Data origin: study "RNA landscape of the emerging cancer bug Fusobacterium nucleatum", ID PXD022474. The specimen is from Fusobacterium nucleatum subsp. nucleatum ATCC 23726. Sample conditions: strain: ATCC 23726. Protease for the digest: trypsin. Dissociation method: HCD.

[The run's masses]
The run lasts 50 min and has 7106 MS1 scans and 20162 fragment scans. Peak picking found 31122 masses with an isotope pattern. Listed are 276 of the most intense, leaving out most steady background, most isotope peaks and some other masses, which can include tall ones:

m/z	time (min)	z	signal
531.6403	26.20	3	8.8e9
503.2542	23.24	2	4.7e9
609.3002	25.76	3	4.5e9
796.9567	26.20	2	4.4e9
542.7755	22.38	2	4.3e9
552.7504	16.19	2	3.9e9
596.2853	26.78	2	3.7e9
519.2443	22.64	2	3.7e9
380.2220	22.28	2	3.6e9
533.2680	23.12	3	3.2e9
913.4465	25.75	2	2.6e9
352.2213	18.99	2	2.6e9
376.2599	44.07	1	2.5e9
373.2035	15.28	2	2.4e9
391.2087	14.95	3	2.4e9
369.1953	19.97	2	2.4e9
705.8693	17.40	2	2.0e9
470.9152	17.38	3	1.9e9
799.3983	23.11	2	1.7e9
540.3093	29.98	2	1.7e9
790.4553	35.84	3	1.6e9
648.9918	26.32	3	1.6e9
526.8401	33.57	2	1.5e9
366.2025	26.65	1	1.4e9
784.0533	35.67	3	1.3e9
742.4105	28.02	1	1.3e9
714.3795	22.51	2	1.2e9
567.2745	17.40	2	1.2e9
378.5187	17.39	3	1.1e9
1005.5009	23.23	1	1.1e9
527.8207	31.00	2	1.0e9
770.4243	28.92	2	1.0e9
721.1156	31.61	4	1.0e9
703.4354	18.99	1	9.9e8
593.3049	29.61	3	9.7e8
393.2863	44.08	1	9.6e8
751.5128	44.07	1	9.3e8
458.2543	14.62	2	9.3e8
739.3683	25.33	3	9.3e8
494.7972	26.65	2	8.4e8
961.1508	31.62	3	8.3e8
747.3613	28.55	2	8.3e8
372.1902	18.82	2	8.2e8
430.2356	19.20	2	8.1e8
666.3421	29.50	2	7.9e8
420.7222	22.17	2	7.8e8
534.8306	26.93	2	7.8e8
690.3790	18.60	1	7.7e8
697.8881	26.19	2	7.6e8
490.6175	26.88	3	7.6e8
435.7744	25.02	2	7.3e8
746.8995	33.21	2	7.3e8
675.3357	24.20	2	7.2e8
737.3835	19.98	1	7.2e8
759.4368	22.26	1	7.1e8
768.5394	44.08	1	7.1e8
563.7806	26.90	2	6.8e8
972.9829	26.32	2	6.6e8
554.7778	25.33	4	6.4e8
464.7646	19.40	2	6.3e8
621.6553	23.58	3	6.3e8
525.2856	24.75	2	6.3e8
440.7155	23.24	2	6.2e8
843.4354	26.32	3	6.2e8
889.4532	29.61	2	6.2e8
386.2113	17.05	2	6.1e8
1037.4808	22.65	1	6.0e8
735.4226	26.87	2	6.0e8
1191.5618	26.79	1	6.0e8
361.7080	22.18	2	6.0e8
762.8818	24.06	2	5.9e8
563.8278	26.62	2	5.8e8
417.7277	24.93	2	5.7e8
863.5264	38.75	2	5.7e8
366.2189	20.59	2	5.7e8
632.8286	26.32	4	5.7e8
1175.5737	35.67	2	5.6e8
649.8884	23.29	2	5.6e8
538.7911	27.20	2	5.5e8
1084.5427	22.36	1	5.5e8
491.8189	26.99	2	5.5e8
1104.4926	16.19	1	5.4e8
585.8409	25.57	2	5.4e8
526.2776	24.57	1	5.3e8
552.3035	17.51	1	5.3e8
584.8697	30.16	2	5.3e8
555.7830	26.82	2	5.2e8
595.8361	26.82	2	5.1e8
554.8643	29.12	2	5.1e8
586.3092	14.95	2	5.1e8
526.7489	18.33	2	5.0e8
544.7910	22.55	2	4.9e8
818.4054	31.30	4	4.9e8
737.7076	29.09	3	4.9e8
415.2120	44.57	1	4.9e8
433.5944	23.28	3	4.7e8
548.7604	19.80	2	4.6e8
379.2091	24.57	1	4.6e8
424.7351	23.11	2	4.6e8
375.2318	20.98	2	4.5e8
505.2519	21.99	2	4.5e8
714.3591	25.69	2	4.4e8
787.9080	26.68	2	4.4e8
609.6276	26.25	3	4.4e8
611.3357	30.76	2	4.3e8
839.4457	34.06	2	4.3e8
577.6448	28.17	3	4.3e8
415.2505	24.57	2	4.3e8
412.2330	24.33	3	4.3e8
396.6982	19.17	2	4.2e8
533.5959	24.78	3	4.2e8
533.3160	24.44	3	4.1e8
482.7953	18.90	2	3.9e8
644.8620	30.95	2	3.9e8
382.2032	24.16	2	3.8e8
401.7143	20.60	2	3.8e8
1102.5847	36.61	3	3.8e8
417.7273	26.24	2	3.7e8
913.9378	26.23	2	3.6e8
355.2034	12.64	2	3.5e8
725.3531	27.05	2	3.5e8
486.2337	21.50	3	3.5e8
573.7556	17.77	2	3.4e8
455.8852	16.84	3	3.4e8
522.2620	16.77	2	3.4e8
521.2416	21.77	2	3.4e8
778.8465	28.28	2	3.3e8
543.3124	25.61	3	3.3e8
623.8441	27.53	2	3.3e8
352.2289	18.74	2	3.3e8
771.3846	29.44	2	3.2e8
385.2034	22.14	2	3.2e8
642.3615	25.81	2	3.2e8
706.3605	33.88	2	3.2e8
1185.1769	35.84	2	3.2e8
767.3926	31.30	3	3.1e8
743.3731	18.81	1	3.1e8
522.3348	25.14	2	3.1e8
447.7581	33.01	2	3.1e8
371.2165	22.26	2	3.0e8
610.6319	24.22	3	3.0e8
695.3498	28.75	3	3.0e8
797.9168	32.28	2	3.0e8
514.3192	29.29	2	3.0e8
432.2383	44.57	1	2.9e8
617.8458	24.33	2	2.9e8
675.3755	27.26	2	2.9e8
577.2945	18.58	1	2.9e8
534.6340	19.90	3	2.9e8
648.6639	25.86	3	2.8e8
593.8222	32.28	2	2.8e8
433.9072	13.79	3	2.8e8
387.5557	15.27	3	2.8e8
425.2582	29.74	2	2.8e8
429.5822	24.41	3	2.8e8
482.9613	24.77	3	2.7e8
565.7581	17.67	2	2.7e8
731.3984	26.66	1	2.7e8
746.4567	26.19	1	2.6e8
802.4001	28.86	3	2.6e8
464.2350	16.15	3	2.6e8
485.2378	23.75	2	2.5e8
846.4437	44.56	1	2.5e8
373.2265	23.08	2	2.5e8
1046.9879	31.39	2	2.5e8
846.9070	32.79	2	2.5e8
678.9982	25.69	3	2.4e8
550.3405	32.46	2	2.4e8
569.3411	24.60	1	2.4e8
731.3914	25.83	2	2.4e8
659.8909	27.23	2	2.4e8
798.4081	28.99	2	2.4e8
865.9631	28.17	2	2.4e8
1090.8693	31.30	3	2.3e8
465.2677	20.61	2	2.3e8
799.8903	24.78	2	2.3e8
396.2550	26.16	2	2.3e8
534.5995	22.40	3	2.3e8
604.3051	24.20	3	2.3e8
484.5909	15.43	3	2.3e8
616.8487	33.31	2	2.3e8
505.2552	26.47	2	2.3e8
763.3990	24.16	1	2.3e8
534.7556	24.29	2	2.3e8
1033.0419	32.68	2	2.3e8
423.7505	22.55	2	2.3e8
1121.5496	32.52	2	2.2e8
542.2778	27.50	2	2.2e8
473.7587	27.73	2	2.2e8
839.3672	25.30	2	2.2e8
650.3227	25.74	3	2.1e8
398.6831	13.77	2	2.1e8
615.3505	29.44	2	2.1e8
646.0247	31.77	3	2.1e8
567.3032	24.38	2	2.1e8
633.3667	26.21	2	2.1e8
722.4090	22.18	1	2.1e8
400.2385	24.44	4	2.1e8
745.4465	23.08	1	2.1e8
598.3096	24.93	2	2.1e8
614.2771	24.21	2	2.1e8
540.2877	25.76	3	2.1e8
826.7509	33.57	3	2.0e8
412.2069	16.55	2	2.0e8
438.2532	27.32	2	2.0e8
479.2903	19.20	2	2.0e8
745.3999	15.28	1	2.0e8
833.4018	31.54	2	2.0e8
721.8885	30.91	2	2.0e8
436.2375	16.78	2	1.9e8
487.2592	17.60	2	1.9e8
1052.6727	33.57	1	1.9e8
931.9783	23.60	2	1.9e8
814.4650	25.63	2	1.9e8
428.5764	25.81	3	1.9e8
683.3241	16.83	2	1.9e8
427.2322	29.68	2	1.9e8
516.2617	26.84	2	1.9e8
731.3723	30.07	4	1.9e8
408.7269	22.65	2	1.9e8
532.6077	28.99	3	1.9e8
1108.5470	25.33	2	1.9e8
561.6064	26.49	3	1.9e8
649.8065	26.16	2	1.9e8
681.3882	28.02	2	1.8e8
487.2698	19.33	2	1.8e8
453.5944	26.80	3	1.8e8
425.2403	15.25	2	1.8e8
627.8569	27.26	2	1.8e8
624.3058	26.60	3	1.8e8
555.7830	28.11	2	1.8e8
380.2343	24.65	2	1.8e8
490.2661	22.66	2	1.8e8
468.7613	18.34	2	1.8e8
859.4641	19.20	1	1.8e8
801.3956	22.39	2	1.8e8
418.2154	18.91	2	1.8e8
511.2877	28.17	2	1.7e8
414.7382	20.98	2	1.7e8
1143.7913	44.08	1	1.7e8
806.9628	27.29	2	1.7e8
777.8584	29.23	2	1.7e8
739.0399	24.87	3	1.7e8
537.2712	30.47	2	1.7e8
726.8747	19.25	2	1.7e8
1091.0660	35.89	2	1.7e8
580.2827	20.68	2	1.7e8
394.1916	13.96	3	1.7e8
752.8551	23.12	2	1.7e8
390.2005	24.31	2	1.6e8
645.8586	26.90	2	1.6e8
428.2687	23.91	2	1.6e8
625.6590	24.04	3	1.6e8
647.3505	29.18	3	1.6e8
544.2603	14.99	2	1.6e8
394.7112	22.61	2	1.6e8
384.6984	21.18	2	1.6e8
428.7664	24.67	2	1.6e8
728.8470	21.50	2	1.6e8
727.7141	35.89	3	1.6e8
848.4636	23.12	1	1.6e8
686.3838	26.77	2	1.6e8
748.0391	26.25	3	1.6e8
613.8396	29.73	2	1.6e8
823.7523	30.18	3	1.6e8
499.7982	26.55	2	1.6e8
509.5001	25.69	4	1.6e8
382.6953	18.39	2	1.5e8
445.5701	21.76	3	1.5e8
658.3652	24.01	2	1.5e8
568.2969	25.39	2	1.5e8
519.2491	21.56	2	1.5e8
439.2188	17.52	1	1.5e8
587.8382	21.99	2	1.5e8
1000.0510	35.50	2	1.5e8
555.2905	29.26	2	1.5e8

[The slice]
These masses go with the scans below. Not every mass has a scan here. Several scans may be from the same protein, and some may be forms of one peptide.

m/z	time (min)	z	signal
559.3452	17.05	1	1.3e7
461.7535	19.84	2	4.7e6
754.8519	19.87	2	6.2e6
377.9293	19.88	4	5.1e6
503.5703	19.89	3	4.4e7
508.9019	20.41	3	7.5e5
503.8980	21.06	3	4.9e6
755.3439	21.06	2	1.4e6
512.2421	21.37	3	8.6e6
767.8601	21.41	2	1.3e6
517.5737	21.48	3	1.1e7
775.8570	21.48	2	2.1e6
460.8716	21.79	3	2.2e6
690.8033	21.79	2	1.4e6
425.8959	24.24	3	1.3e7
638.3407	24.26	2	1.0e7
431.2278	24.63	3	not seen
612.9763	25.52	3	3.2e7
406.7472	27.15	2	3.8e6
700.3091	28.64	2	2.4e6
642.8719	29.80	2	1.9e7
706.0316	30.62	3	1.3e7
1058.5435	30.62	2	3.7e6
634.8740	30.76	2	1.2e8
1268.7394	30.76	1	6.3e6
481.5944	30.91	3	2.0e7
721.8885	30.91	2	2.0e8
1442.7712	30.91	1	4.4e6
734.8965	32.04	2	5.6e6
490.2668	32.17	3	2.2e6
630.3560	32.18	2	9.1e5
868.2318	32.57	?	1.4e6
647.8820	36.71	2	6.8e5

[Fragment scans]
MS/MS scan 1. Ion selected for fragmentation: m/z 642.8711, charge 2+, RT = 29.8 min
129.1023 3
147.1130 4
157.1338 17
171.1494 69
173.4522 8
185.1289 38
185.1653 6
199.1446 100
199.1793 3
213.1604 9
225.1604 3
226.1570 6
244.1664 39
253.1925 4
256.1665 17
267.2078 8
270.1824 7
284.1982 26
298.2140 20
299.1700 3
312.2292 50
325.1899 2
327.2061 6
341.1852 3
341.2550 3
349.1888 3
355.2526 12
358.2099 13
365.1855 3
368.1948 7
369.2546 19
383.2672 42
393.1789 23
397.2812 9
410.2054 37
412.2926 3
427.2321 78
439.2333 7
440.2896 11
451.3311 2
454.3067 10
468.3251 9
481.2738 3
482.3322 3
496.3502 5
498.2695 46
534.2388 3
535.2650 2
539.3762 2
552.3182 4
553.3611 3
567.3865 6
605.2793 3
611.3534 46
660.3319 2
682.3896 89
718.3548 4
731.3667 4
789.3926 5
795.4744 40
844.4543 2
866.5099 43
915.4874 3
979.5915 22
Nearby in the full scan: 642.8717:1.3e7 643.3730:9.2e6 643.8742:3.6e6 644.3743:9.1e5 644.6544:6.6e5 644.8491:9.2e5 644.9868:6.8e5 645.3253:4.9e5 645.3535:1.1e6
Peak labels: nothing assigned
Top hit: not identified

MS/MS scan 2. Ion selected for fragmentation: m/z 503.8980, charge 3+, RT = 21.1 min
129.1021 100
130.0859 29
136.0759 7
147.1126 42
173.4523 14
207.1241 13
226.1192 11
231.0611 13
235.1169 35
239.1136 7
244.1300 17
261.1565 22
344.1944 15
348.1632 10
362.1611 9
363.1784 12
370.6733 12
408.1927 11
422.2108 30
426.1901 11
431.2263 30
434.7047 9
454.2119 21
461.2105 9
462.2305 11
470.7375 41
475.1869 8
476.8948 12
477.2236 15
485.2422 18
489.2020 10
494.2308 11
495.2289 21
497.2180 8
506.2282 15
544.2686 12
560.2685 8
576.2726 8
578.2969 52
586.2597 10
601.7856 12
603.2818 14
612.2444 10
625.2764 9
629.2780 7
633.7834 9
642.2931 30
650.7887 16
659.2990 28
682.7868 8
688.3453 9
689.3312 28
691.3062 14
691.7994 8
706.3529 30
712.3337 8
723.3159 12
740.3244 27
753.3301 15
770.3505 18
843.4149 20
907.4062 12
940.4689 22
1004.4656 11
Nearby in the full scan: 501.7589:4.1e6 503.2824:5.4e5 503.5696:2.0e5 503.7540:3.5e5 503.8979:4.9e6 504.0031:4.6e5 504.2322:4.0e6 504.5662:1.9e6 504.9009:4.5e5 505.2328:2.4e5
Peak labels:
147.1126	y1
408.1927	y4
495.2289	y5
642.2931	y6
770.3505	y7
907.4062	y8
454.2119	y8^2
1004.4656	y9
576.2726	y10^2
633.7834	y11^2
691.3062	y12^2
244.1300	b2
506.2282	b4
603.2818	b5
740.3244	b6
370.6733	b6^2
434.7047	b7^2
129.1021	y1-H2O
130.0859	y1-NH3
344.1944	y4-CH4SO
431.2263	y5-CH4SO
239.1136	y5-H2O^2
578.2969	y6-CH4SO
625.2764	y6-NH3
706.3529	y7-CH4SO
753.3301	y7-NH3
843.4149	y8-CH4SO
422.2108	y8-CH4SO^2
940.4689	y9-CH4SO
494.2308	y9-NH3^2
544.2686	y10-CH4SO^2
601.7856	y11-CH4SO^2
659.2990	y12-CH4SO^2
682.7868	y12-NH3^2
226.1192	b2-H2O
489.2020	b4-NH3
586.2597	b5-NH3
723.3159	b6-NH3
362.1611	b6-NH3^2
426.1901	b7-NH3^2
363.1784	internal PHQ
475.1869	internal N(deam)DFP
497.2180	internal DFPH
Top hit: KN(deam)DFPHQFSGGM(ox)K
Est. probability: 0.99

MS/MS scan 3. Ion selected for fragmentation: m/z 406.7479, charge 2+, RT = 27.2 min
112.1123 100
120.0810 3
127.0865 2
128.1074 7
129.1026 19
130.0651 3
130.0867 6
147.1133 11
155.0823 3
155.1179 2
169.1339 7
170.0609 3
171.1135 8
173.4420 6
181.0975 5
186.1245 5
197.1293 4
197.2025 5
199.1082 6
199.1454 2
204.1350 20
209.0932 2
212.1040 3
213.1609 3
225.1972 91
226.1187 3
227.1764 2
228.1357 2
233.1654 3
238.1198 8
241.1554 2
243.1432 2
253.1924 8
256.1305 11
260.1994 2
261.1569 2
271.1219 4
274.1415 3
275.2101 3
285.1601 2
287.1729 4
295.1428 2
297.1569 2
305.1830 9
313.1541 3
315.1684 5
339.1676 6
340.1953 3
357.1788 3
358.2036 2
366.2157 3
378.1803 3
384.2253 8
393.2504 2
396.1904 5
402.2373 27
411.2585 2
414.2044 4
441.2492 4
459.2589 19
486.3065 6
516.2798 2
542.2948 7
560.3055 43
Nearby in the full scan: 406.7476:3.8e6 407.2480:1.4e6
Peak labels:
147.1133	y1
204.1350	y2
305.1830	y3
402.2373	y4
459.2589	y5
560.3055	y6
253.1924	b2
411.2585	b4
129.1026	y1-H2O
130.0867	y1-NH3
186.1245	y2-H2O
287.1729	y3-H2O
384.2253	y4-H2O
441.2492	y5-H2O
542.2948	y6-H2O
393.2504	b4-H2O
112.1123	a1
225.1972	a2
127.0865	internal GP-CO
155.0823	internal GP
171.1135	internal PT-CO
181.0975	internal PT-H2O
199.1082	internal PT
238.1198	internal TGP-H2O
256.1305	internal TGP
313.1541	internal GPTG
357.1788	internal TGPT
Top hit: (+26)-LITGPTGK
Est. probability: 0.90

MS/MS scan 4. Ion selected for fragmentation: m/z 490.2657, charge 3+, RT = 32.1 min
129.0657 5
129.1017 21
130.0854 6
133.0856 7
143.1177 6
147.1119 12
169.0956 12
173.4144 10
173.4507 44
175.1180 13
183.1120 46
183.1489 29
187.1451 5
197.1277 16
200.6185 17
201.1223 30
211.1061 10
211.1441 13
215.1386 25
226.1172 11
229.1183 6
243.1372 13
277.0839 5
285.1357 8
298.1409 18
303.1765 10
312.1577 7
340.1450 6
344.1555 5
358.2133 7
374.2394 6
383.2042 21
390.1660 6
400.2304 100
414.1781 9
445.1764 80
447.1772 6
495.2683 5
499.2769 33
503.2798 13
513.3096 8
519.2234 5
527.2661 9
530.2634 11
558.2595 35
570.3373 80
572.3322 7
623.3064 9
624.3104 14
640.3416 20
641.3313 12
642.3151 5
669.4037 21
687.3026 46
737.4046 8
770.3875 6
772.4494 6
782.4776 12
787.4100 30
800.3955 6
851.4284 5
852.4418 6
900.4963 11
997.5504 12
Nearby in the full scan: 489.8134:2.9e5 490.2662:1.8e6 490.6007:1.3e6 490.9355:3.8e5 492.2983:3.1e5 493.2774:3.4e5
Peak labels:
175.1180	y1
303.1765	y3
400.2304	y4
200.6185	y4^2
513.3096	y5
570.3373	y6
669.4037	y7
782.4776	y8
169.0956	b2
298.1409	b3
445.1764	b4
558.2595	b5
687.3026	b6
800.3955	b7
383.2042	y4-NH3
623.3064	b6-CH4SO
530.2634	a5
129.0657	internal GA
183.1489	internal IP-CO
211.1441	internal IP
226.1172	internal PGA
277.0839	internal EM(ox)
390.1660	internal EM(ox)L
Top hit: (+26)-AAEM(ox)LELVGIPGAR
Est. probability: 0.90

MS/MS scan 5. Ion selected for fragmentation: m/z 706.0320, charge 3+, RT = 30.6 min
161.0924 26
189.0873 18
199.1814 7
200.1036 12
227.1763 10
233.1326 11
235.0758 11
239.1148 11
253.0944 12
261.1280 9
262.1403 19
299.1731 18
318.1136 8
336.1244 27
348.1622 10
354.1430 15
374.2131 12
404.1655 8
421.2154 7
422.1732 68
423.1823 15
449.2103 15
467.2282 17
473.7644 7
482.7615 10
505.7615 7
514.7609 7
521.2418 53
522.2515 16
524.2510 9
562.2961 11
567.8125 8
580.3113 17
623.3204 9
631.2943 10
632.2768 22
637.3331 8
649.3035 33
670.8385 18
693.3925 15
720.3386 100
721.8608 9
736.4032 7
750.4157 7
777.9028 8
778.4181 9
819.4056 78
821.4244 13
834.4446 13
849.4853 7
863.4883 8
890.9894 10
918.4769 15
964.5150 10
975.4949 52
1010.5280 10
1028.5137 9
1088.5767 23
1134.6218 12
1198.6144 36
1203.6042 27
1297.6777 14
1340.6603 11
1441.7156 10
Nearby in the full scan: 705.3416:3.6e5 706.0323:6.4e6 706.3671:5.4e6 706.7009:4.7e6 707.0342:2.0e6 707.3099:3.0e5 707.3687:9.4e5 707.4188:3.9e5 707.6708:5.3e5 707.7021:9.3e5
Peak labels:
262.1403	y2
422.1732	y3
521.2418	y4
261.1280	y4^2
649.3035	y5
720.3386	y6
819.4056	y7
918.4769	y8
975.4949	y9
1088.5767	y10
1203.6042	y11
1340.6603	y12
670.8385	y12^2
1441.7156	y13
777.9028	y14^2
834.4446	y15^2
890.9894	y16^2
964.5150	y17^2
189.0873	b2
336.1244	b3
449.2103	b4
562.2961	b5
1028.5137	b9
514.7609	b9^2
1198.6144	b11
1297.6777	b12
404.1655	y3-H2O
631.2943	y5-H2O
632.2768	y5-NH3
318.1136	b3-H2O
849.4853	b8-CH4SO
505.7615	b9-H2O^2
1134.6218	b11-CH4SO
161.0924	a2
421.2154	a4
199.1814	internal LL-CO
200.1036	internal AQ
227.1763	internal LL
235.0758	internal SM(ox)
239.1148	internal TH
253.0944	internal HD
299.1731	internal VAQ
348.1622	internal SM(ox)L
354.1430	internal THD
374.2131	internal M(ox)LL
467.2282	internal ITHD
Top hit: TSM(ox)LLITHDLGVVAQVC(cam)DK
Est. probability: 0.99

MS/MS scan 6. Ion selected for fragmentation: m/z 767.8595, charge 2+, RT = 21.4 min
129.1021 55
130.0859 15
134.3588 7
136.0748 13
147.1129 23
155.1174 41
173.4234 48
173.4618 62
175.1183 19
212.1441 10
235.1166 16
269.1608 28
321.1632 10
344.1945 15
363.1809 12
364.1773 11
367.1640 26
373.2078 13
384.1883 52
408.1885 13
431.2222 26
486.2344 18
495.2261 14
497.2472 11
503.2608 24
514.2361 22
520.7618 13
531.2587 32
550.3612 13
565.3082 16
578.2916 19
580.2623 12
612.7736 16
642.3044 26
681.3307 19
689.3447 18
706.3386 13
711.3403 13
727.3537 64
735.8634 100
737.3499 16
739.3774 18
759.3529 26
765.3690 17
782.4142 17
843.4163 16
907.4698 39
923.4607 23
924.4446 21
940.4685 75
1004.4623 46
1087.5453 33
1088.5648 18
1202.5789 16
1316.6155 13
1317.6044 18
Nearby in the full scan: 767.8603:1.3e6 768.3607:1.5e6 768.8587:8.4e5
Peak labels:
147.1129	y1
408.1885	y4
495.2261	y5
1004.4623	y9
155.1174	b1
269.1608	b2
384.1883	b3
531.2587	b4
765.3690	b6
129.1021	y1-H2O
130.0859	y1-NH3
344.1945	y4-CH4SO
431.2222	y5-CH4SO
578.2916	y6-CH4SO
843.4163	y8-CH4SO
940.4685	y9-CH4SO
367.1640	b3-NH3
612.7736	b11-NH3^2
503.2608	a4
735.8634	p-CH4SO^2
759.3529	p-NH3^2
363.1809	internal PHQ
Top hit: (+26)-KNDFPHQFSGGM(ox)K
Est. probability: 0.40

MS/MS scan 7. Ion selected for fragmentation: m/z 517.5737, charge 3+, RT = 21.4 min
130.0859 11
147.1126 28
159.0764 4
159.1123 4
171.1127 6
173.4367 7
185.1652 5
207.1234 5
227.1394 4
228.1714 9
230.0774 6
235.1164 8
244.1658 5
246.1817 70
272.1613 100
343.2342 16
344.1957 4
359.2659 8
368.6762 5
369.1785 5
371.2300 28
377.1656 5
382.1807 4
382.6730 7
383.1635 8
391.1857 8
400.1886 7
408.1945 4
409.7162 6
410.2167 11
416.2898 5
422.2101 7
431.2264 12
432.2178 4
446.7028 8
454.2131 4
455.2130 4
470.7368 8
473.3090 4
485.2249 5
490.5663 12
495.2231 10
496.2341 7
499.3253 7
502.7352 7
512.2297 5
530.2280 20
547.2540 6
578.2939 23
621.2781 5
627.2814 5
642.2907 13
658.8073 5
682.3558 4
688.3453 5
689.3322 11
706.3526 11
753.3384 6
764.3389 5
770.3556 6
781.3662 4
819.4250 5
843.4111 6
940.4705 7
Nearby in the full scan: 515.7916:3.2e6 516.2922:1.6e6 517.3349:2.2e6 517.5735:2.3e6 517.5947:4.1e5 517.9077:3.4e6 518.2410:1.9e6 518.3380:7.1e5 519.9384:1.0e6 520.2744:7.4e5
Relative to scan 2, the neutral mass is about 41.03 Da heavier. The peaks in common include that scan's y1, y4, y5, y6, y7 and y8^2. Shifted by that mass, divided by the ion's charge: that scan's b4 to 547.2540, b6 to 781.3662, b6^2 to 391.1857, b7^2 to 455.2130.
Peak labels:
147.1126	y1
408.1945	y4
495.2231	y5
642.2907	y6
770.3556	y7
454.2131	y8^2
502.7352	y9^2
171.1127	b1
400.1886	b3
547.2540	b4
781.3662	b6
391.1857	b6^2
455.2130	b7^2
130.0859	y1-NH3
344.1957	y4-CH4SO
431.2264	y5-CH4SO
578.2939	y6-CH4SO
706.3526	y7-CH4SO
753.3384	y7-NH3
377.1656	y7-NH3^2
843.4111	y8-CH4SO
422.2101	y8-CH4SO^2
940.4705	y9-CH4SO
470.7368	y9-CH4SO^2
383.1635	b3-NH3
530.2280	b4-NH3
627.2814	b5-NH3
764.3389	b6-NH3
382.1807	b6-H2O^2
382.6730	b6-NH3^2
446.7028	b7-NH3^2
Top hit: (ac)-KNDFPHQFSGGM(ox)K
Est. probability: 0.90

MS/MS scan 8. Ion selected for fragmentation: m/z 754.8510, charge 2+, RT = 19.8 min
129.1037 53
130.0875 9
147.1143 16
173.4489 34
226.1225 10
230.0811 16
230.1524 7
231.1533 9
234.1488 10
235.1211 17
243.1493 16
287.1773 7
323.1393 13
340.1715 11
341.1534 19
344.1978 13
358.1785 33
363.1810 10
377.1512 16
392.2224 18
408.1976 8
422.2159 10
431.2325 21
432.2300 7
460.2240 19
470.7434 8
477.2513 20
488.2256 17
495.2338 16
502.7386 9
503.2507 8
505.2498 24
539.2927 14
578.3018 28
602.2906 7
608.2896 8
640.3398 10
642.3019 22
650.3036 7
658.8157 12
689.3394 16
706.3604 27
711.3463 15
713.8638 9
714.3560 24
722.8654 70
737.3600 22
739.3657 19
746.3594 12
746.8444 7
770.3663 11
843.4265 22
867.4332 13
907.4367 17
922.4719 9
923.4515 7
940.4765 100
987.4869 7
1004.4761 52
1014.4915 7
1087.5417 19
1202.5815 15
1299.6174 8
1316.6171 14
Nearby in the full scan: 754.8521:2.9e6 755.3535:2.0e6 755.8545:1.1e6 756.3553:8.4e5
Against scan 2, the neutral mass is about 0.98 Da lighter. Shared peaks include scan 2's y1, y4, y5, y6, y7 and y9. Moved by the same mass: that scan's b2 to 243.1493, b4 to 505.2498.
Peak labels:
147.1143	y1
408.1976	y4
495.2338	y5
642.3019	y6
770.3663	y7
907.4367	y8
1004.4761	y9
502.7386	y9^2
243.1493	b2
358.1785	b3
505.2498	b4
739.3657	b6
867.4332	b7
1014.4915	b8
608.2896	b11^2
129.1037	y1-H2O
130.0875	y1-NH3
230.1524	y2-CH4SO
287.1773	y3-CH4SO
344.1978	y4-CH4SO
431.2325	y5-CH4SO
578.3018	y6-CH4SO
706.3604	y7-CH4SO
843.4265	y8-CH4SO
940.4765	y9-CH4SO
470.7434	y9-CH4SO^2
1087.5417	y10-CH4SO
1202.5815	y11-CH4SO
1316.6171	y12-CH4SO
226.1225	b2-NH3
340.1715	b3-H2O
341.1534	b3-NH3
488.2256	b4-NH3
477.2513	a4
722.8654	p-CH4SO^2
746.3594	p-NH3^2
363.1810	internal PHQ
377.1512	internal NDF
Top hit: KNDFPHQFSGGM(ox)K
Est. probability: 0.99

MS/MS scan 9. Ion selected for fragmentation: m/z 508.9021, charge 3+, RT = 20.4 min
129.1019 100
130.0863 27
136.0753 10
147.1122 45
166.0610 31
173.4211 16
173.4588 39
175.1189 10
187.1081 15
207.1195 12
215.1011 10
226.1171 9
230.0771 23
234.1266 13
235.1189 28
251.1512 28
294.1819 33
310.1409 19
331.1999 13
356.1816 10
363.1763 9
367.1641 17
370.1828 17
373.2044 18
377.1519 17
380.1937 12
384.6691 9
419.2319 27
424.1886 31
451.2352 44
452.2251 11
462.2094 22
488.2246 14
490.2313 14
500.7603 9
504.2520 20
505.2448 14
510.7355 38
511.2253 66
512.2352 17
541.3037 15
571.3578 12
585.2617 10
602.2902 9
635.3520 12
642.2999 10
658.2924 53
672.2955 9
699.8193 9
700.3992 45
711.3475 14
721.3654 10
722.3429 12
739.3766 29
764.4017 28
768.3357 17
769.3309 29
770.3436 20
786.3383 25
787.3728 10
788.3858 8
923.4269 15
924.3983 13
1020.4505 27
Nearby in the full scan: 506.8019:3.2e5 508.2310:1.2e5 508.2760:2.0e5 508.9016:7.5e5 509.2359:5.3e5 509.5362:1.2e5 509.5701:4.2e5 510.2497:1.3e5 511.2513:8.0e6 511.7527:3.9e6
Compared with scan 8, this peptide measures about 16.00 Da heavier. Shared peaks include scan 8's b4 and y1. Shifted by that mass: scan 8's y4 to 424.1886, y5 to 511.2253, y6 to 658.2924, y8 to 923.4269, y9 to 1020.4505.
Peak labels:
147.1122	y1
310.1409	y2
367.1641	y3
424.1886	y4
511.2253	y5
658.2924	y6
786.3383	y7
923.4269	y8
462.2094	y8^2
1020.4505	y9
510.7355	y9^2
505.2448	b4
602.2902	b5
370.1828	b6^2
129.1019	y1-H2O
130.0863	y1-NH3
768.3357	y7-H2O
769.3309	y7-NH3
384.6691	y7-H2O^2
226.1171	b2-NH3
488.2246	b4-NH3
585.2617	b5-NH3
722.3429	b6-NH3
Top hit: KNDFPHQFSGGM(diox)K
Est. probability: 0.90

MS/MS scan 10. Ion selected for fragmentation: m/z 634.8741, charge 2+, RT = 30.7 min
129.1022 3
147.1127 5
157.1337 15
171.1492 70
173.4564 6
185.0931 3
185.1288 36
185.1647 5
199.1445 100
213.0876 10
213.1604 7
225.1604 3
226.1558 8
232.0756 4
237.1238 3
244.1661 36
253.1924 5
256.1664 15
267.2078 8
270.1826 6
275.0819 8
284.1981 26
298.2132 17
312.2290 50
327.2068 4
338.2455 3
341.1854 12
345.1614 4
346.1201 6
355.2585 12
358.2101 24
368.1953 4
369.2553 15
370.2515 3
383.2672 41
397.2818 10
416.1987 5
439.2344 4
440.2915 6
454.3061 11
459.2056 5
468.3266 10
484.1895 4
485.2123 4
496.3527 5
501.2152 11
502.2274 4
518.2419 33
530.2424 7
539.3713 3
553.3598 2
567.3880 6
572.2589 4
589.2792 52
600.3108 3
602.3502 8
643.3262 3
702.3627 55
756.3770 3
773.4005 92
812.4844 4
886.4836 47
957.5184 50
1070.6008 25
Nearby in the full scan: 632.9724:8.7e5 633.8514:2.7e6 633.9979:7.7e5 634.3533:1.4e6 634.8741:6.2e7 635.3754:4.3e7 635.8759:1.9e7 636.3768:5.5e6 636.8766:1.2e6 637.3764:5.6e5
Peak labels:
147.1127	y1
244.1661	y2
358.2101	y3
518.2419	y4
589.2792	y5
702.3627	y6
773.4005	y7
886.4836	y8
957.5184	y9
1070.6008	y10
199.1445	b2
312.2290	b3
383.2672	b4
496.3527	b5
567.3880	b6
129.1022	y1-H2O
226.1558	y2-H2O
341.1854	y3-NH3
501.2152	y4-NH3
756.3770	y7-NH3
171.1492	a2
157.1337	internal IA-CO
185.1288	internal IA
185.1647	internal VI-CO
213.1604	internal VI
232.0756	internal AC(cam)
256.1664	internal AIA
275.0819	internal C(cam)N
284.1981	internal VIA
298.2132	internal IAI
345.1614	internal LAC(cam)
346.1201	internal AC(cam)N
397.2818	internal VIAI
416.1987	internal ALAC(cam)
459.2056	internal LAC(cam)N
Top hit: VVIAIALAC(cam)NPK
Est. probability: 0.99

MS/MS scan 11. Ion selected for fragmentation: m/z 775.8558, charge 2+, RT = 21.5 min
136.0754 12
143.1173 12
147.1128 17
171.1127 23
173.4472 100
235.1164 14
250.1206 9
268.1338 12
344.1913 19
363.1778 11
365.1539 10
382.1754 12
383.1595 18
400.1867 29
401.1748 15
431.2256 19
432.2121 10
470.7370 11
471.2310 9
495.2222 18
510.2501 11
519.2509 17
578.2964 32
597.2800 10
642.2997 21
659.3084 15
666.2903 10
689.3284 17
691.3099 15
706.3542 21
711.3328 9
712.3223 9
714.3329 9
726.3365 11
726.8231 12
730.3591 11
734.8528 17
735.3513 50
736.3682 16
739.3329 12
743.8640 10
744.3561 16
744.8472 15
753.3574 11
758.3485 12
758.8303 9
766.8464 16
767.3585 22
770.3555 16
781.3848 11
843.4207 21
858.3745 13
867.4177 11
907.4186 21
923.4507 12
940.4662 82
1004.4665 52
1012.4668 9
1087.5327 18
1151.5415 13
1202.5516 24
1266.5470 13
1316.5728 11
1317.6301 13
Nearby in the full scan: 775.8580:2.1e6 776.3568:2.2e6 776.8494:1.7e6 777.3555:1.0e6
Same neutral mass as scan 7, in a different charge state and at about the same time. The peaks in common include scan 7's b1, b3, y1, y5, y6 and y7.
Peak labels:
147.1128	y1
495.2222	y5
642.2997	y6
770.3555	y7
907.4186	y8
1004.4665	y9
1151.5415	y10
1266.5470	y11
171.1127	b1
400.1867	b3
431.2256	y5-CH4SO
578.2964	y6-CH4SO
706.3542	y7-CH4SO
843.4207	y8-CH4SO
940.4662	y9-CH4SO
1087.5327	y10-CH4SO
268.1338	b2-NH3
382.1754	b3-H2O
383.1595	b3-NH3
143.1173	a1
743.8640	p-CH4SO^2
766.8464	p-H2O^2
767.3585	p-NH3^2
363.1778	internal PHQ
510.2501	internal FPHQ
597.2800	internal PHQFS
Top hit: (ac)-KNDFPHQFSGGM(ox)K
Est. probability: 0.90

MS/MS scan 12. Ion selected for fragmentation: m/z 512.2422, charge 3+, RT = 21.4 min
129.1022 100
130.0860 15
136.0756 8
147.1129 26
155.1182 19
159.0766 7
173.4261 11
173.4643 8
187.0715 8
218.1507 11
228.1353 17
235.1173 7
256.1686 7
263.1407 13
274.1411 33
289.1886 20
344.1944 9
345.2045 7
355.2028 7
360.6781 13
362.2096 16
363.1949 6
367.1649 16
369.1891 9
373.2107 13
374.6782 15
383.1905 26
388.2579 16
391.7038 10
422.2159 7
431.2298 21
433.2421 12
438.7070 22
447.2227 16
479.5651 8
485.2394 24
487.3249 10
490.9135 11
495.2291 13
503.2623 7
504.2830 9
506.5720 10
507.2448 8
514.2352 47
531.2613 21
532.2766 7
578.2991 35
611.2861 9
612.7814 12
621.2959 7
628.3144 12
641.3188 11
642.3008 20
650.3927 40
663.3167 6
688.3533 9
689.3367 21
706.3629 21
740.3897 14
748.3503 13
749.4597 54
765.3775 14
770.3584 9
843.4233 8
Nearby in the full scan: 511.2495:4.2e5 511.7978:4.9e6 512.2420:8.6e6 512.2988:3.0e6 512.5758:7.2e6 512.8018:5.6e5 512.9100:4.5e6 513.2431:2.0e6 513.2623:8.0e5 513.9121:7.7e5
Compared with scan 8, this peptide measures about 26.02 Da heavier. The peaks in common include that scan's y1, y5, y6 and y7. Moved by the same mass, divided by the ion's charge: scan 8's b4 to 531.2613, b6 to 765.3775, b11^2 to 621.2959.
Peak labels:
147.1129	y1
495.2291	y5
642.3008	y6
770.3584	y7
155.1182	b1
531.2613	b4
628.3144	b5
765.3775	b6
383.1905	b6^2
447.2227	b7^2
621.2959	b11^2
129.1022	y1-H2O
130.0860	y1-NH3
344.1944	y4-CH4SO
431.2298	y5-CH4SO
578.2991	y6-CH4SO
706.3629	y7-CH4SO
843.4233	y8-CH4SO
367.1649	b3-NH3
514.2352	b4-NH3
611.2861	b5-NH3
748.3503	b6-NH3
374.6782	b6-NH3^2
438.7070	b7-NH3^2
612.7814	b11-NH3^2
490.9135	p-CH4SO^3
506.5720	p-NH3^3
Top hit: (+26)-KNDFPHQFSGGM(ox)K
Est. probability: 0.90

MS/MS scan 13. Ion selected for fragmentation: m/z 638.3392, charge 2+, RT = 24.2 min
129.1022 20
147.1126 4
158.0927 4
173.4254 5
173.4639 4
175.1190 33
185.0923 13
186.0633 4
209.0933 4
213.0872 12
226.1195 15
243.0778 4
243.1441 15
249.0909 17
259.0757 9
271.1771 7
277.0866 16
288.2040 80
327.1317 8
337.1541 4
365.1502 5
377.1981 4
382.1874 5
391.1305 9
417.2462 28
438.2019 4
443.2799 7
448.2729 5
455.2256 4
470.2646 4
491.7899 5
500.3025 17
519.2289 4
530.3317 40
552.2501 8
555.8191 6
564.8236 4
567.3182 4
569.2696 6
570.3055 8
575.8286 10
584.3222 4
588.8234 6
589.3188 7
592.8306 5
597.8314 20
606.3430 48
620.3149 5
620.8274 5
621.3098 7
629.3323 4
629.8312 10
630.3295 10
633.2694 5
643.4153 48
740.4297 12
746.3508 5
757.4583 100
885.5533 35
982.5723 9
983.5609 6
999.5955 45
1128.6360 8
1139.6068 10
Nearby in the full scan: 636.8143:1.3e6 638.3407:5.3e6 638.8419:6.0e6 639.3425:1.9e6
Peak labels:
175.1190	y1
288.2040	y2
417.2462	y3
530.3317	y4
643.4153	y5
757.4583	y6
885.5533	y7
443.2799	y7^2
999.5955	y8
500.3025	y8^2
1128.6360	y9
564.8236	y9^2
277.0866	b2
391.1305	b3
519.2289	b4
633.2694	b5
746.3508	b6
158.0927	y1-NH3
271.1771	y2-NH3
740.4297	y6-NH3
982.5723	y8-NH3
491.7899	y8-NH3^2
555.8191	y9-H2O^2
213.0872	b2-CH4SO
259.0757	b2-H2O
327.1317	b3-CH4SO
455.2256	b4-CH4SO
569.2696	b5-CH4SO
249.0909	a2
606.3430	p-CH4SO^2
629.3323	p-H2O^2
629.8312	p-NH3^2
243.1441	internal NK
470.2646	internal NLLE
630.3295	p-NH3^2 M+1
Top hit: M(ox)ENKNLLEIR
Est. probability: 0.99

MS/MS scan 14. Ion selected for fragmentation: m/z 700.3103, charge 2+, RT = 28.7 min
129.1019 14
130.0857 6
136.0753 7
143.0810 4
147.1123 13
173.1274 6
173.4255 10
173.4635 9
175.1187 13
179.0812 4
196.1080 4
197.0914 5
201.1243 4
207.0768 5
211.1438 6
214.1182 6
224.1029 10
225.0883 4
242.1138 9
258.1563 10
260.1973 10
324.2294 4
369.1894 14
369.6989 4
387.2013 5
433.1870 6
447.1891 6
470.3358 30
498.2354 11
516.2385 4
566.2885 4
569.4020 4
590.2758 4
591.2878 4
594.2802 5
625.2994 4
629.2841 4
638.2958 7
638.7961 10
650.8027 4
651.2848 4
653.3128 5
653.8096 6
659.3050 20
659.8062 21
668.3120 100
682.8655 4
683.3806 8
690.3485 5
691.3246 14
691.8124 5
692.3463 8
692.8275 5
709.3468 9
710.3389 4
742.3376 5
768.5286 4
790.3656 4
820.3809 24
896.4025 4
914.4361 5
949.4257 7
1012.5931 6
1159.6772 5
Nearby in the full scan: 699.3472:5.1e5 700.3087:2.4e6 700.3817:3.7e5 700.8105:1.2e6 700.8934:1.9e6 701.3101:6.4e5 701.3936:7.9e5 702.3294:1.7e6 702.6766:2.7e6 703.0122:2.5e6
Peak labels: nothing assigned
Top hit: unknown

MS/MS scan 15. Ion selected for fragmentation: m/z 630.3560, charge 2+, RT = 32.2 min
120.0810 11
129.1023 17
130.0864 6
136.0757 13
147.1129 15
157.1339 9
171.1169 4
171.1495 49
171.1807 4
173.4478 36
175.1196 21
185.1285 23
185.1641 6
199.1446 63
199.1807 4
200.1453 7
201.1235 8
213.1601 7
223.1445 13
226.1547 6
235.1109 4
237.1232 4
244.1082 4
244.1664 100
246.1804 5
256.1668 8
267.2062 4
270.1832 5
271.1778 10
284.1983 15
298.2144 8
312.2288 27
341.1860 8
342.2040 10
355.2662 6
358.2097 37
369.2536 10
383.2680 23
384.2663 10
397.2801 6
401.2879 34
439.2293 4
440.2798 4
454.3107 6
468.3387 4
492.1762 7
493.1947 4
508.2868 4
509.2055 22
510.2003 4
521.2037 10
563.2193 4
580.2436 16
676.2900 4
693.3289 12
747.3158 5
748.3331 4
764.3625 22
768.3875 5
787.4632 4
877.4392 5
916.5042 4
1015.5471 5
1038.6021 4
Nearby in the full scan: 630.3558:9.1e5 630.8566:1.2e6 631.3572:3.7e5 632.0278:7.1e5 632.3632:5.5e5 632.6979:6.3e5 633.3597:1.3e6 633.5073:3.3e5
Against scan 10, this peptide measures about 9.04 Da lighter. Recurring here: scan 10's b2, b3, b4, y1, y2 and y3. Moved by the same mass: scan 10's y4 to 509.2055, y5 to 580.2436, y6 to 693.3289, y7 to 764.3625, y8 to 877.4392.
Peak labels:
147.1129	y1
244.1664	y2
358.2097	y3
509.2055	y4
580.2436	y5
693.3289	y6
764.3625	y7
877.4392	y8
439.2293	y8^2
199.1446	b2
312.2288	b3
383.2680	b4
129.1023	y1-H2O
130.0864	y1-NH3
226.1547	y2-H2O
341.1860	y3-NH3
492.1762	y4-NH3
563.2193	y5-NH3
676.2900	y6-NH3
171.1495	a2
157.1339	internal IA-CO
185.1285	internal IA
185.1641	internal VI-CO
213.1601	internal VI
256.1668	internal AIA
284.1983	internal VIA
298.2144	internal IAI
369.2536	internal IAIA
397.2801	internal VIAI
Top hit: VVIAIALAC(triox)NPK
Est. probability: 0.90

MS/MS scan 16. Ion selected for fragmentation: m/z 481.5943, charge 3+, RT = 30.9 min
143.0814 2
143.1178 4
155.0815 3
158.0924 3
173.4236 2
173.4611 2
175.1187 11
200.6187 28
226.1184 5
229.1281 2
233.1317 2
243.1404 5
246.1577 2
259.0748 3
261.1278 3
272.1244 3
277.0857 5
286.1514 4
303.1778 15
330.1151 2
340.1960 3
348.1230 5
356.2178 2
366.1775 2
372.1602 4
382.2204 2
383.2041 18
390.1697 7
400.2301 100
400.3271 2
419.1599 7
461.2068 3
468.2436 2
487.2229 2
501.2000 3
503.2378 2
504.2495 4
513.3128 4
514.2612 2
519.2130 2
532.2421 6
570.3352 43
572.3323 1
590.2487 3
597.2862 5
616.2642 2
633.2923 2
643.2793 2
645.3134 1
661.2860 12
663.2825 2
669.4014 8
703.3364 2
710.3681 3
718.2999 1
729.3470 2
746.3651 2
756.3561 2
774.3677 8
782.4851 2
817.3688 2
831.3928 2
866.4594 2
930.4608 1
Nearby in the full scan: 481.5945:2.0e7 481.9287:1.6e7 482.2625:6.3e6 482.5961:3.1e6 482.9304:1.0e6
Relative to scan 4, this peptide measures about 26.01 Da lighter. Recurring here: that scan's y1, y3, y4, y4^2, y5, y6, y7 and y8. Shifted by that mass: that scan's b2 to 143.0814, b3 to 272.1244, b4 to 419.1599, b5 to 532.2421, b6 to 661.2860.
Peak labels:
175.1187	y1
246.1577	y2
303.1778	y3
400.2301	y4
200.6187	y4^2
513.3128	y5
570.3352	y6
669.4014	y7
782.4851	y8
143.0814	b2
272.1244	b3
419.1599	b4
532.2421	b5
661.2860	b6
774.3677	b7
930.4608	b9
158.0924	y1-NH3
229.1281	y2-NH3
286.1514	y3-NH3
382.2204	y4-H2O
383.2041	y4-NH3
468.2436	b5-CH4SO
597.2862	b6-CH4SO
643.2793	b6-H2O
710.3681	b7-CH4SO
756.3561	b7-H2O
866.4594	b9-CH4SO
504.2495	a5
633.2923	a6
155.0815	internal PG
226.1184	internal PGA
233.1317	internal M(ox)L-CO
259.0748	internal EM(ox)-H2O
261.1278	internal M(ox)L
277.0857	internal EM(ox)
348.1230	internal AEM(ox)
356.2178	internal LEL
372.1602	internal EM(ox)L-H2O
390.1697	internal EM(ox)L
461.2068	internal AEM(ox)L
519.2130	internal EM(ox)LE
Top hit: AAEM(ox)LELVGIPGAR
Est. probability: 0.99

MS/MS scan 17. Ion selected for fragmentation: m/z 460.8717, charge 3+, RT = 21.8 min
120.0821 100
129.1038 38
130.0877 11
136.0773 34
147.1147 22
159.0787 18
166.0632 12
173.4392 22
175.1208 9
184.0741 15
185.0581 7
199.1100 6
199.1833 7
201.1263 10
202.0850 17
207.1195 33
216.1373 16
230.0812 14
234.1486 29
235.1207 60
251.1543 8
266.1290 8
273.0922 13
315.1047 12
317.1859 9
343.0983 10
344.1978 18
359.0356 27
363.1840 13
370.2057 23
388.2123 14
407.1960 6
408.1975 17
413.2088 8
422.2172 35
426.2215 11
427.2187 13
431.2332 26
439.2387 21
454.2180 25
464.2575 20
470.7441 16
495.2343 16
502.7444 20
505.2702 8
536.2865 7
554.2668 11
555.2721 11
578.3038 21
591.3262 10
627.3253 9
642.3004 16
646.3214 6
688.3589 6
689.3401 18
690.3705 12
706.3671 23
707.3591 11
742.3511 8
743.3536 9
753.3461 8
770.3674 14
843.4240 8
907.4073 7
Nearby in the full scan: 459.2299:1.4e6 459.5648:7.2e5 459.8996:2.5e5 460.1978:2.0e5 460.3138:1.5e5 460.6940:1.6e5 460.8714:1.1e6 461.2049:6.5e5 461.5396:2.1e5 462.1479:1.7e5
Compared with scan 8, the neutral mass is about 128.09 Da lighter. Shared peaks include scan 8's y1, y4, y5, y6, y7 and y9^2. Moved by the same mass: that scan's b3 to 230.0812 (b2 here).
Peak labels:
147.1147	y1
408.1975	y4
495.2343	y5
642.3004	y6
770.3674	y7
454.2180	y8^2
502.7444	y9^2
230.0812	b2
129.1038	y1-H2O
130.0877	y1-NH3
344.1978	y4-CH4SO
431.2332	y5-CH4SO
578.3038	y6-CH4SO
706.3671	y7-CH4SO
753.3461	y7-NH3
843.4240	y8-CH4SO
422.2172	y8-CH4SO^2
470.7441	y9-CH4SO^2
202.0850	a2
363.1840	internal PHQ
120.0821	Imm-F
Top hit: NDFPHQFSGGM(ox)K
Est. probability: 0.95

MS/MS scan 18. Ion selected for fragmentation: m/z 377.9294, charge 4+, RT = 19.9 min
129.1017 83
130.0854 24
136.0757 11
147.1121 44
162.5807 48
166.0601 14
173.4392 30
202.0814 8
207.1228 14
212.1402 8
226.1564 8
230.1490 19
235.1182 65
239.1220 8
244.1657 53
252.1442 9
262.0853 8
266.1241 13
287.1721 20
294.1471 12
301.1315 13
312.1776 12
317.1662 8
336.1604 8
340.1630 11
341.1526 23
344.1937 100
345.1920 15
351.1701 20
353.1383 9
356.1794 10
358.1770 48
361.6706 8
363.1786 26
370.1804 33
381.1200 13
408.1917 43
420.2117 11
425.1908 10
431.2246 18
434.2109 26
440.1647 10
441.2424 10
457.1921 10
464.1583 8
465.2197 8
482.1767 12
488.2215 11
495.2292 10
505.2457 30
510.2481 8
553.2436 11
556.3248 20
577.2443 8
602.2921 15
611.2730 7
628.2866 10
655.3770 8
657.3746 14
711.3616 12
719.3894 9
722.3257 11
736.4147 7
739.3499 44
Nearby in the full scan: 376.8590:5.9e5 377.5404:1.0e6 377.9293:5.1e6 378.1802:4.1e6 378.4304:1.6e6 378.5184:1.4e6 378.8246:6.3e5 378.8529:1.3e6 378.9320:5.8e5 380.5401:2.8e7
The same neutral mass as scan 8, in a different charge state and at about the same time. Recurring here: scan 8's b3, b4, b6, y1, y4 and y5.
Peak labels:
147.1121	y1
294.1471	y2
351.1701	y3
408.1917	y4
495.2292	y5
358.1770	b3
505.2457	b4
602.2921	b5
739.3499	b6
370.1804	b6^2
434.2109	b7^2
129.1017	y1-H2O
130.0854	y1-NH3
230.1490	y2-CH4SO
287.1721	y3-CH4SO
344.1937	y4-CH4SO
431.2246	y5-CH4SO
340.1630	b3-H2O
488.2215	b4-NH3
722.3257	b6-NH3
361.6706	b6-NH3^2
711.3616	a6
202.0814	internal SGG
262.0853	internal GGM(ox)
363.1786	internal PHQ
510.2481	internal FPHQ
Top hit: KNDFPHQFSGGM(ox)K
Est. probability: 0.99

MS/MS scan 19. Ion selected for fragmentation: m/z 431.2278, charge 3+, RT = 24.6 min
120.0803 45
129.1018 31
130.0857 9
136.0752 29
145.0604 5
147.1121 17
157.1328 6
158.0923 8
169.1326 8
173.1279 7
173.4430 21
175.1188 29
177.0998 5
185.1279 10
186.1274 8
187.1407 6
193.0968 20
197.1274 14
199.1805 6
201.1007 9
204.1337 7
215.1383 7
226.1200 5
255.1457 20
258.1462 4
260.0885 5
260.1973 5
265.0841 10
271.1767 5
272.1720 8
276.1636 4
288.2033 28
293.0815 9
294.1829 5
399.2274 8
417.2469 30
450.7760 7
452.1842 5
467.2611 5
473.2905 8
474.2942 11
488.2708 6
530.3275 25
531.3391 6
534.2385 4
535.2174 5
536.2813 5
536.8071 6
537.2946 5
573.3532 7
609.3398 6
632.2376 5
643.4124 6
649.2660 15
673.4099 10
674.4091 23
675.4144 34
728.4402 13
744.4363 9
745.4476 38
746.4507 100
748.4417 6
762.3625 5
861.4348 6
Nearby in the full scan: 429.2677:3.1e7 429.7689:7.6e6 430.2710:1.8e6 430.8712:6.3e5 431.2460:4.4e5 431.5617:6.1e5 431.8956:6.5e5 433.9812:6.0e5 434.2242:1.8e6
Relative to scan 13, this peptide measures about 16.00 Da heavier. Recurring here: that scan's y1, y2, y3, y4 and y5. Moved by the same mass: that scan's b2 to 293.0815, b4 to 535.2174, b5 to 649.2660.
Peak labels:
175.1188	y1
288.2033	y2
417.2469	y3
530.3275	y4
643.4124	y5
293.0815	b2
535.2174	b4
649.2660	b5
158.0923	y1-NH3
271.1767	y2-NH3
399.2274	y3-H2O
632.2376	b5-NH3
265.0841	a2
Top hit: M(diox)ENKNLLEIR
Est. probability: 0.85

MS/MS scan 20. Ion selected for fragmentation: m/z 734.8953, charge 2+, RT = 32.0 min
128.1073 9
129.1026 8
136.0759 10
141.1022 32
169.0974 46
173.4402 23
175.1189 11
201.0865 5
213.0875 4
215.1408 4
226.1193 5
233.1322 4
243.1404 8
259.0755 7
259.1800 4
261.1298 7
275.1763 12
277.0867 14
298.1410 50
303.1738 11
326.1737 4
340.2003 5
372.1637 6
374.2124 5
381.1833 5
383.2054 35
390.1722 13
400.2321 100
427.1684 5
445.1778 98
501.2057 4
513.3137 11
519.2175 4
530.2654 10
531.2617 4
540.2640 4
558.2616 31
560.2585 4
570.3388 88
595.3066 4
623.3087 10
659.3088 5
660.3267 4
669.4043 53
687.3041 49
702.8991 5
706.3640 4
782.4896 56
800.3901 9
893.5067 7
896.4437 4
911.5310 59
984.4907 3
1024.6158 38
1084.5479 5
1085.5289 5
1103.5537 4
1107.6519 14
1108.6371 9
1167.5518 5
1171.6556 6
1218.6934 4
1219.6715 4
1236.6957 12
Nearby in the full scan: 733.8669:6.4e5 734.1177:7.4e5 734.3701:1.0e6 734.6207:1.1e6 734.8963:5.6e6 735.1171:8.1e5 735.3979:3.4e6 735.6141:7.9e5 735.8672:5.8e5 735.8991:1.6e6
Same neutral mass as scan 4, at another charge and at about the same time. The peaks in common include that scan's b7, y1, y3, y4, y5, y6, y7 and y8.
Peak labels:
175.1189	y1
303.1738	y3
400.2321	y4
513.3137	y5
570.3388	y6
669.4043	y7
782.4896	y8
911.5310	y9
1024.6158	y10
1171.6556	y11
169.0974	b2
298.1410	b3
445.1778	b4
558.2616	b5
687.3041	b6
800.3901	b7
383.2054	y4-NH3
1107.6519	y11-CH4SO
1236.6957	y12-CH4SO
427.1684	b4-H2O
623.3087	b6-CH4SO
141.1022	a2
530.2654	a5
659.3088	a6
702.8991	p-CH4SO^2
201.0865	internal AE
226.1193	internal PGA
233.1322	internal M(ox)L-CO
259.0755	internal EM(ox)-H2O
261.1298	internal M(ox)L
277.0867	internal EM(ox)
390.1722	internal EM(ox)L
Top hit: (+26)-AAEM(ox)LELVGIPGAR
Est. probability: 0.90

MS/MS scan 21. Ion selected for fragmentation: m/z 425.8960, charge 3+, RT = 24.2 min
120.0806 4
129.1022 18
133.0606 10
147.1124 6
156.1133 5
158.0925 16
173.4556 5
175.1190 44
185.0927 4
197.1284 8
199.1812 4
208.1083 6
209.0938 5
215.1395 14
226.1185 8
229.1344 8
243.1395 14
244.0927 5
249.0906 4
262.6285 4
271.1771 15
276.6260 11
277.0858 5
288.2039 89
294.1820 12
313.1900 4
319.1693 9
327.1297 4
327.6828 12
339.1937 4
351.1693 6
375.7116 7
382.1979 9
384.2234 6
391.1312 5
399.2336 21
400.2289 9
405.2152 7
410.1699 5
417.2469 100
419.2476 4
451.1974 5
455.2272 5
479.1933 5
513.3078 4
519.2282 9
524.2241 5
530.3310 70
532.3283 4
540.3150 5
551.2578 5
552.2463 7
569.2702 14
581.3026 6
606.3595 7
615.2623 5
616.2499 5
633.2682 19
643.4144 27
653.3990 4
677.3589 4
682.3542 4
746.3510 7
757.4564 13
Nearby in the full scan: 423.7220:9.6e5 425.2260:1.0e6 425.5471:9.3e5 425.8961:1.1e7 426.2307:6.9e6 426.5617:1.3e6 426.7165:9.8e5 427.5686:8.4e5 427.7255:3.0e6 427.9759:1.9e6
The same neutral mass as scan 13, in a different charge state and at about the same time. The peaks in common include that scan's b5, b6, y1, y2, y3, y4, y5 and y6.
Peak labels:
175.1190	y1
288.2039	y2
417.2469	y3
530.3310	y4
643.4144	y5
757.4564	y6
277.0858	b2
391.1312	b3
519.2282	b4
633.2682	b5
746.3510	b6
158.0925	y1-NH3
271.1771	y2-NH3
399.2336	y3-H2O
513.3078	y4-NH3
327.1297	b3-CH4SO
455.2272	b4-CH4SO
569.2702	b5-CH4SO
615.2623	b5-H2O
682.3542	b6-CH4SO
249.0906	a2
244.0927	internal EN
Top hit: M(ox)ENKNLLEIR
Est. probability: 0.99

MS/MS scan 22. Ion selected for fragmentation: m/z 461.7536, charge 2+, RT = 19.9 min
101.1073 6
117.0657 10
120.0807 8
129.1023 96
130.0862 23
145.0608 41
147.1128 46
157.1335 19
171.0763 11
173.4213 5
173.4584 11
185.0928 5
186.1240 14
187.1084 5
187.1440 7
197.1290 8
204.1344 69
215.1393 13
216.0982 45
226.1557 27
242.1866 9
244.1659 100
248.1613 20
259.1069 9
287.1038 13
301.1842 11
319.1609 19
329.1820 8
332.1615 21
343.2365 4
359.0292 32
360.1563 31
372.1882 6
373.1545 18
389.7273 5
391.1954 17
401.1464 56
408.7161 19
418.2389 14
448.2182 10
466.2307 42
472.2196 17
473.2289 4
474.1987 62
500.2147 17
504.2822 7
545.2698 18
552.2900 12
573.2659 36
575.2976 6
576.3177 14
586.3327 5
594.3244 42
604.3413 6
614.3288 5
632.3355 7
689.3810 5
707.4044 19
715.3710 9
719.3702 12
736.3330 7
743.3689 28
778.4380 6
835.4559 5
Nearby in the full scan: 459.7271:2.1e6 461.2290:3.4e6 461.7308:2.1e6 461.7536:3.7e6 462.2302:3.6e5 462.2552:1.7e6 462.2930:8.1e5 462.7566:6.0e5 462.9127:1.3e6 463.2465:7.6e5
Peak labels:
147.1128	y1
204.1344	y2
319.1609	y3
466.2307	y4
594.3244	y5
707.4044	y6
778.4380	y7
389.7273	y7^2
835.4559	y8
418.2389	y8^2
145.0608	b2
216.0982	b3
329.1820	b4
604.3413	b6
719.3702	b7
129.1023	y1-H2O
130.0862	y1-NH3
186.1240	y2-H2O
187.1084	y2-NH3
448.2182	y4-H2O
586.3327	b6-H2O
117.0657	a2
391.1954	internal KFN(deam)
504.2822	internal IKFN(deam)
101.1073	Imm-K
120.0807	Imm-F
Top hit: SGAIKFN(deam)GK
Est. probability: 0.99

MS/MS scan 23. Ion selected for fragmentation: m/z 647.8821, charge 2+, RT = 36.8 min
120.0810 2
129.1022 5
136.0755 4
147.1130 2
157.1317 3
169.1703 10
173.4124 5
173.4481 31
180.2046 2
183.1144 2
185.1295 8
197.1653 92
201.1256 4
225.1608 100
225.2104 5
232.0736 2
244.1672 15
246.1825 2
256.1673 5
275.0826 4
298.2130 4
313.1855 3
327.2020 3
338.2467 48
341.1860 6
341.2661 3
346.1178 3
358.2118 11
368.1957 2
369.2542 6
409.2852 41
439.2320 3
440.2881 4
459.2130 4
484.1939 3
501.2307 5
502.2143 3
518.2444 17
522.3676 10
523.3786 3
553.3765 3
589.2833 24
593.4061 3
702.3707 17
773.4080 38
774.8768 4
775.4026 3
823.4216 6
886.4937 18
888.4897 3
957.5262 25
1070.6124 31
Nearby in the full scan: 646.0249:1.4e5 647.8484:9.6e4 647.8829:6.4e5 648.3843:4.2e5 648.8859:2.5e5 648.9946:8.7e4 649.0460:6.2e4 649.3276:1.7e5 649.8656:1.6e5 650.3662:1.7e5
Compared with scan 10, the neutral mass is about 26.02 Da heavier. The peaks in common include scan 10's y3, y4, y5, y6, y7, y8, y9 and y10. Shifted by that mass: that scan's b2 to 225.1608, b3 to 338.2467, b4 to 409.2852, b5 to 522.3676, b6 to 593.4061.
Peak labels:
147.1130	y1
244.1672	y2
358.2118	y3
518.2444	y4
589.2833	y5
702.3707	y6
773.4080	y7
886.4937	y8
957.5262	y9
1070.6124	y10
225.1608	b2
338.2467	b3
409.2852	b4
522.3676	b5
593.4061	b6
129.1022	y1-H2O
341.1860	y3-NH3
197.1653	a2
185.1295	internal IA
256.1673	internal AIA
275.0826	internal C(cam)N
298.2130	internal IAI
369.2542	internal IAIA
Top hit: (+26)-VVIAIALAC(cam)NPK
Est. probability: 0.90

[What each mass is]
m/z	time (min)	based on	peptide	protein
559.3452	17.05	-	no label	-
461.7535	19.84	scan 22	SGAIKFN(deam)GK	oppD2
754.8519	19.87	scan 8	KNDFPHQFSGGM(ox)K	oppD2
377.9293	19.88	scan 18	KNDFPHQFSGGM(ox)K	oppD2
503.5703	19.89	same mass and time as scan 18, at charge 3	KNDFPHQFSGGM(ox)K	oppD2
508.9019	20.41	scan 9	KNDFPHQFSGGM(diox)K	oppD2
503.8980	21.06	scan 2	KN(deam)DFPHQFSGGM(ox)K	oppD2
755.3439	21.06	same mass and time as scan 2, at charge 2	KN(deam)DFPHQFSGGM(ox)K	oppD2
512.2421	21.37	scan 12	(+26)-KNDFPHQFSGGM(ox)K	oppD2
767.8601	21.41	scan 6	(+26)-KNDFPHQFSGGM(ox)K (only a guess)	oppD2, if the peptide is right
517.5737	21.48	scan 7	(ac)-KNDFPHQFSGGM(ox)K	oppD2
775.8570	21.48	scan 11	(ac)-KNDFPHQFSGGM(ox)K	oppD2
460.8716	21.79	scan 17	NDFPHQFSGGM(ox)K	oppD2
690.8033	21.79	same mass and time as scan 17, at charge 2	NDFPHQFSGGM(ox)K	oppD2
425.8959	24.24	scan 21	M(ox)ENKNLLEIR	oppD2
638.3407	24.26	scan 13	M(ox)ENKNLLEIR	oppD2
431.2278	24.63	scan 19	M(diox)ENKNLLEIR	oppD2
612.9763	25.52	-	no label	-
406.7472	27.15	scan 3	(+26)-LITGPTGK	oppD2
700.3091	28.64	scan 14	no label	-
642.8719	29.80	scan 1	no label	-
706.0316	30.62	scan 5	TSM(ox)LLITHDLGVVAQVC(cam)DK	oppD2
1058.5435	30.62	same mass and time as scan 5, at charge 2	TSM(ox)LLITHDLGVVAQVC(cam)DK	oppD2
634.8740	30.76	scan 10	VVIAIALAC(cam)NPK	oppD2
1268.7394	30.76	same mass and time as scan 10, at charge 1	VVIAIALAC(cam)NPK	oppD2
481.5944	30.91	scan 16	AAEM(ox)LELVGIPGAR	oppD2
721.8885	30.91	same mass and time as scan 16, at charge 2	AAEM(ox)LELVGIPGAR	oppD2
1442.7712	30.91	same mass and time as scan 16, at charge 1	AAEM(ox)LELVGIPGAR	oppD2
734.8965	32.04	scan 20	(+26)-AAEM(ox)LELVGIPGAR	oppD2
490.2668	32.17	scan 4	(+26)-AAEM(ox)LELVGIPGAR	oppD2
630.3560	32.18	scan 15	VVIAIALAC(triox)NPK	oppD2
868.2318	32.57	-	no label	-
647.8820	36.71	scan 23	(+26)-VVIAIALAC(cam)NPK	oppD2

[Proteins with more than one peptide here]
- Scans 2, 3, 4, 5, 7, 8, 9, 10, 11, 12, 13, 15, 16, 17, 18, 19, 20, 21, 22 and 23: 8 peptides of ABC transporter, ATP-binding protein (oppD2, D5RBV0). These scans cover residues 1-10, 59-66, 69-77, 135-161, 164-175 and 207-225 of its 335 residues. Scan 6 may belong here too.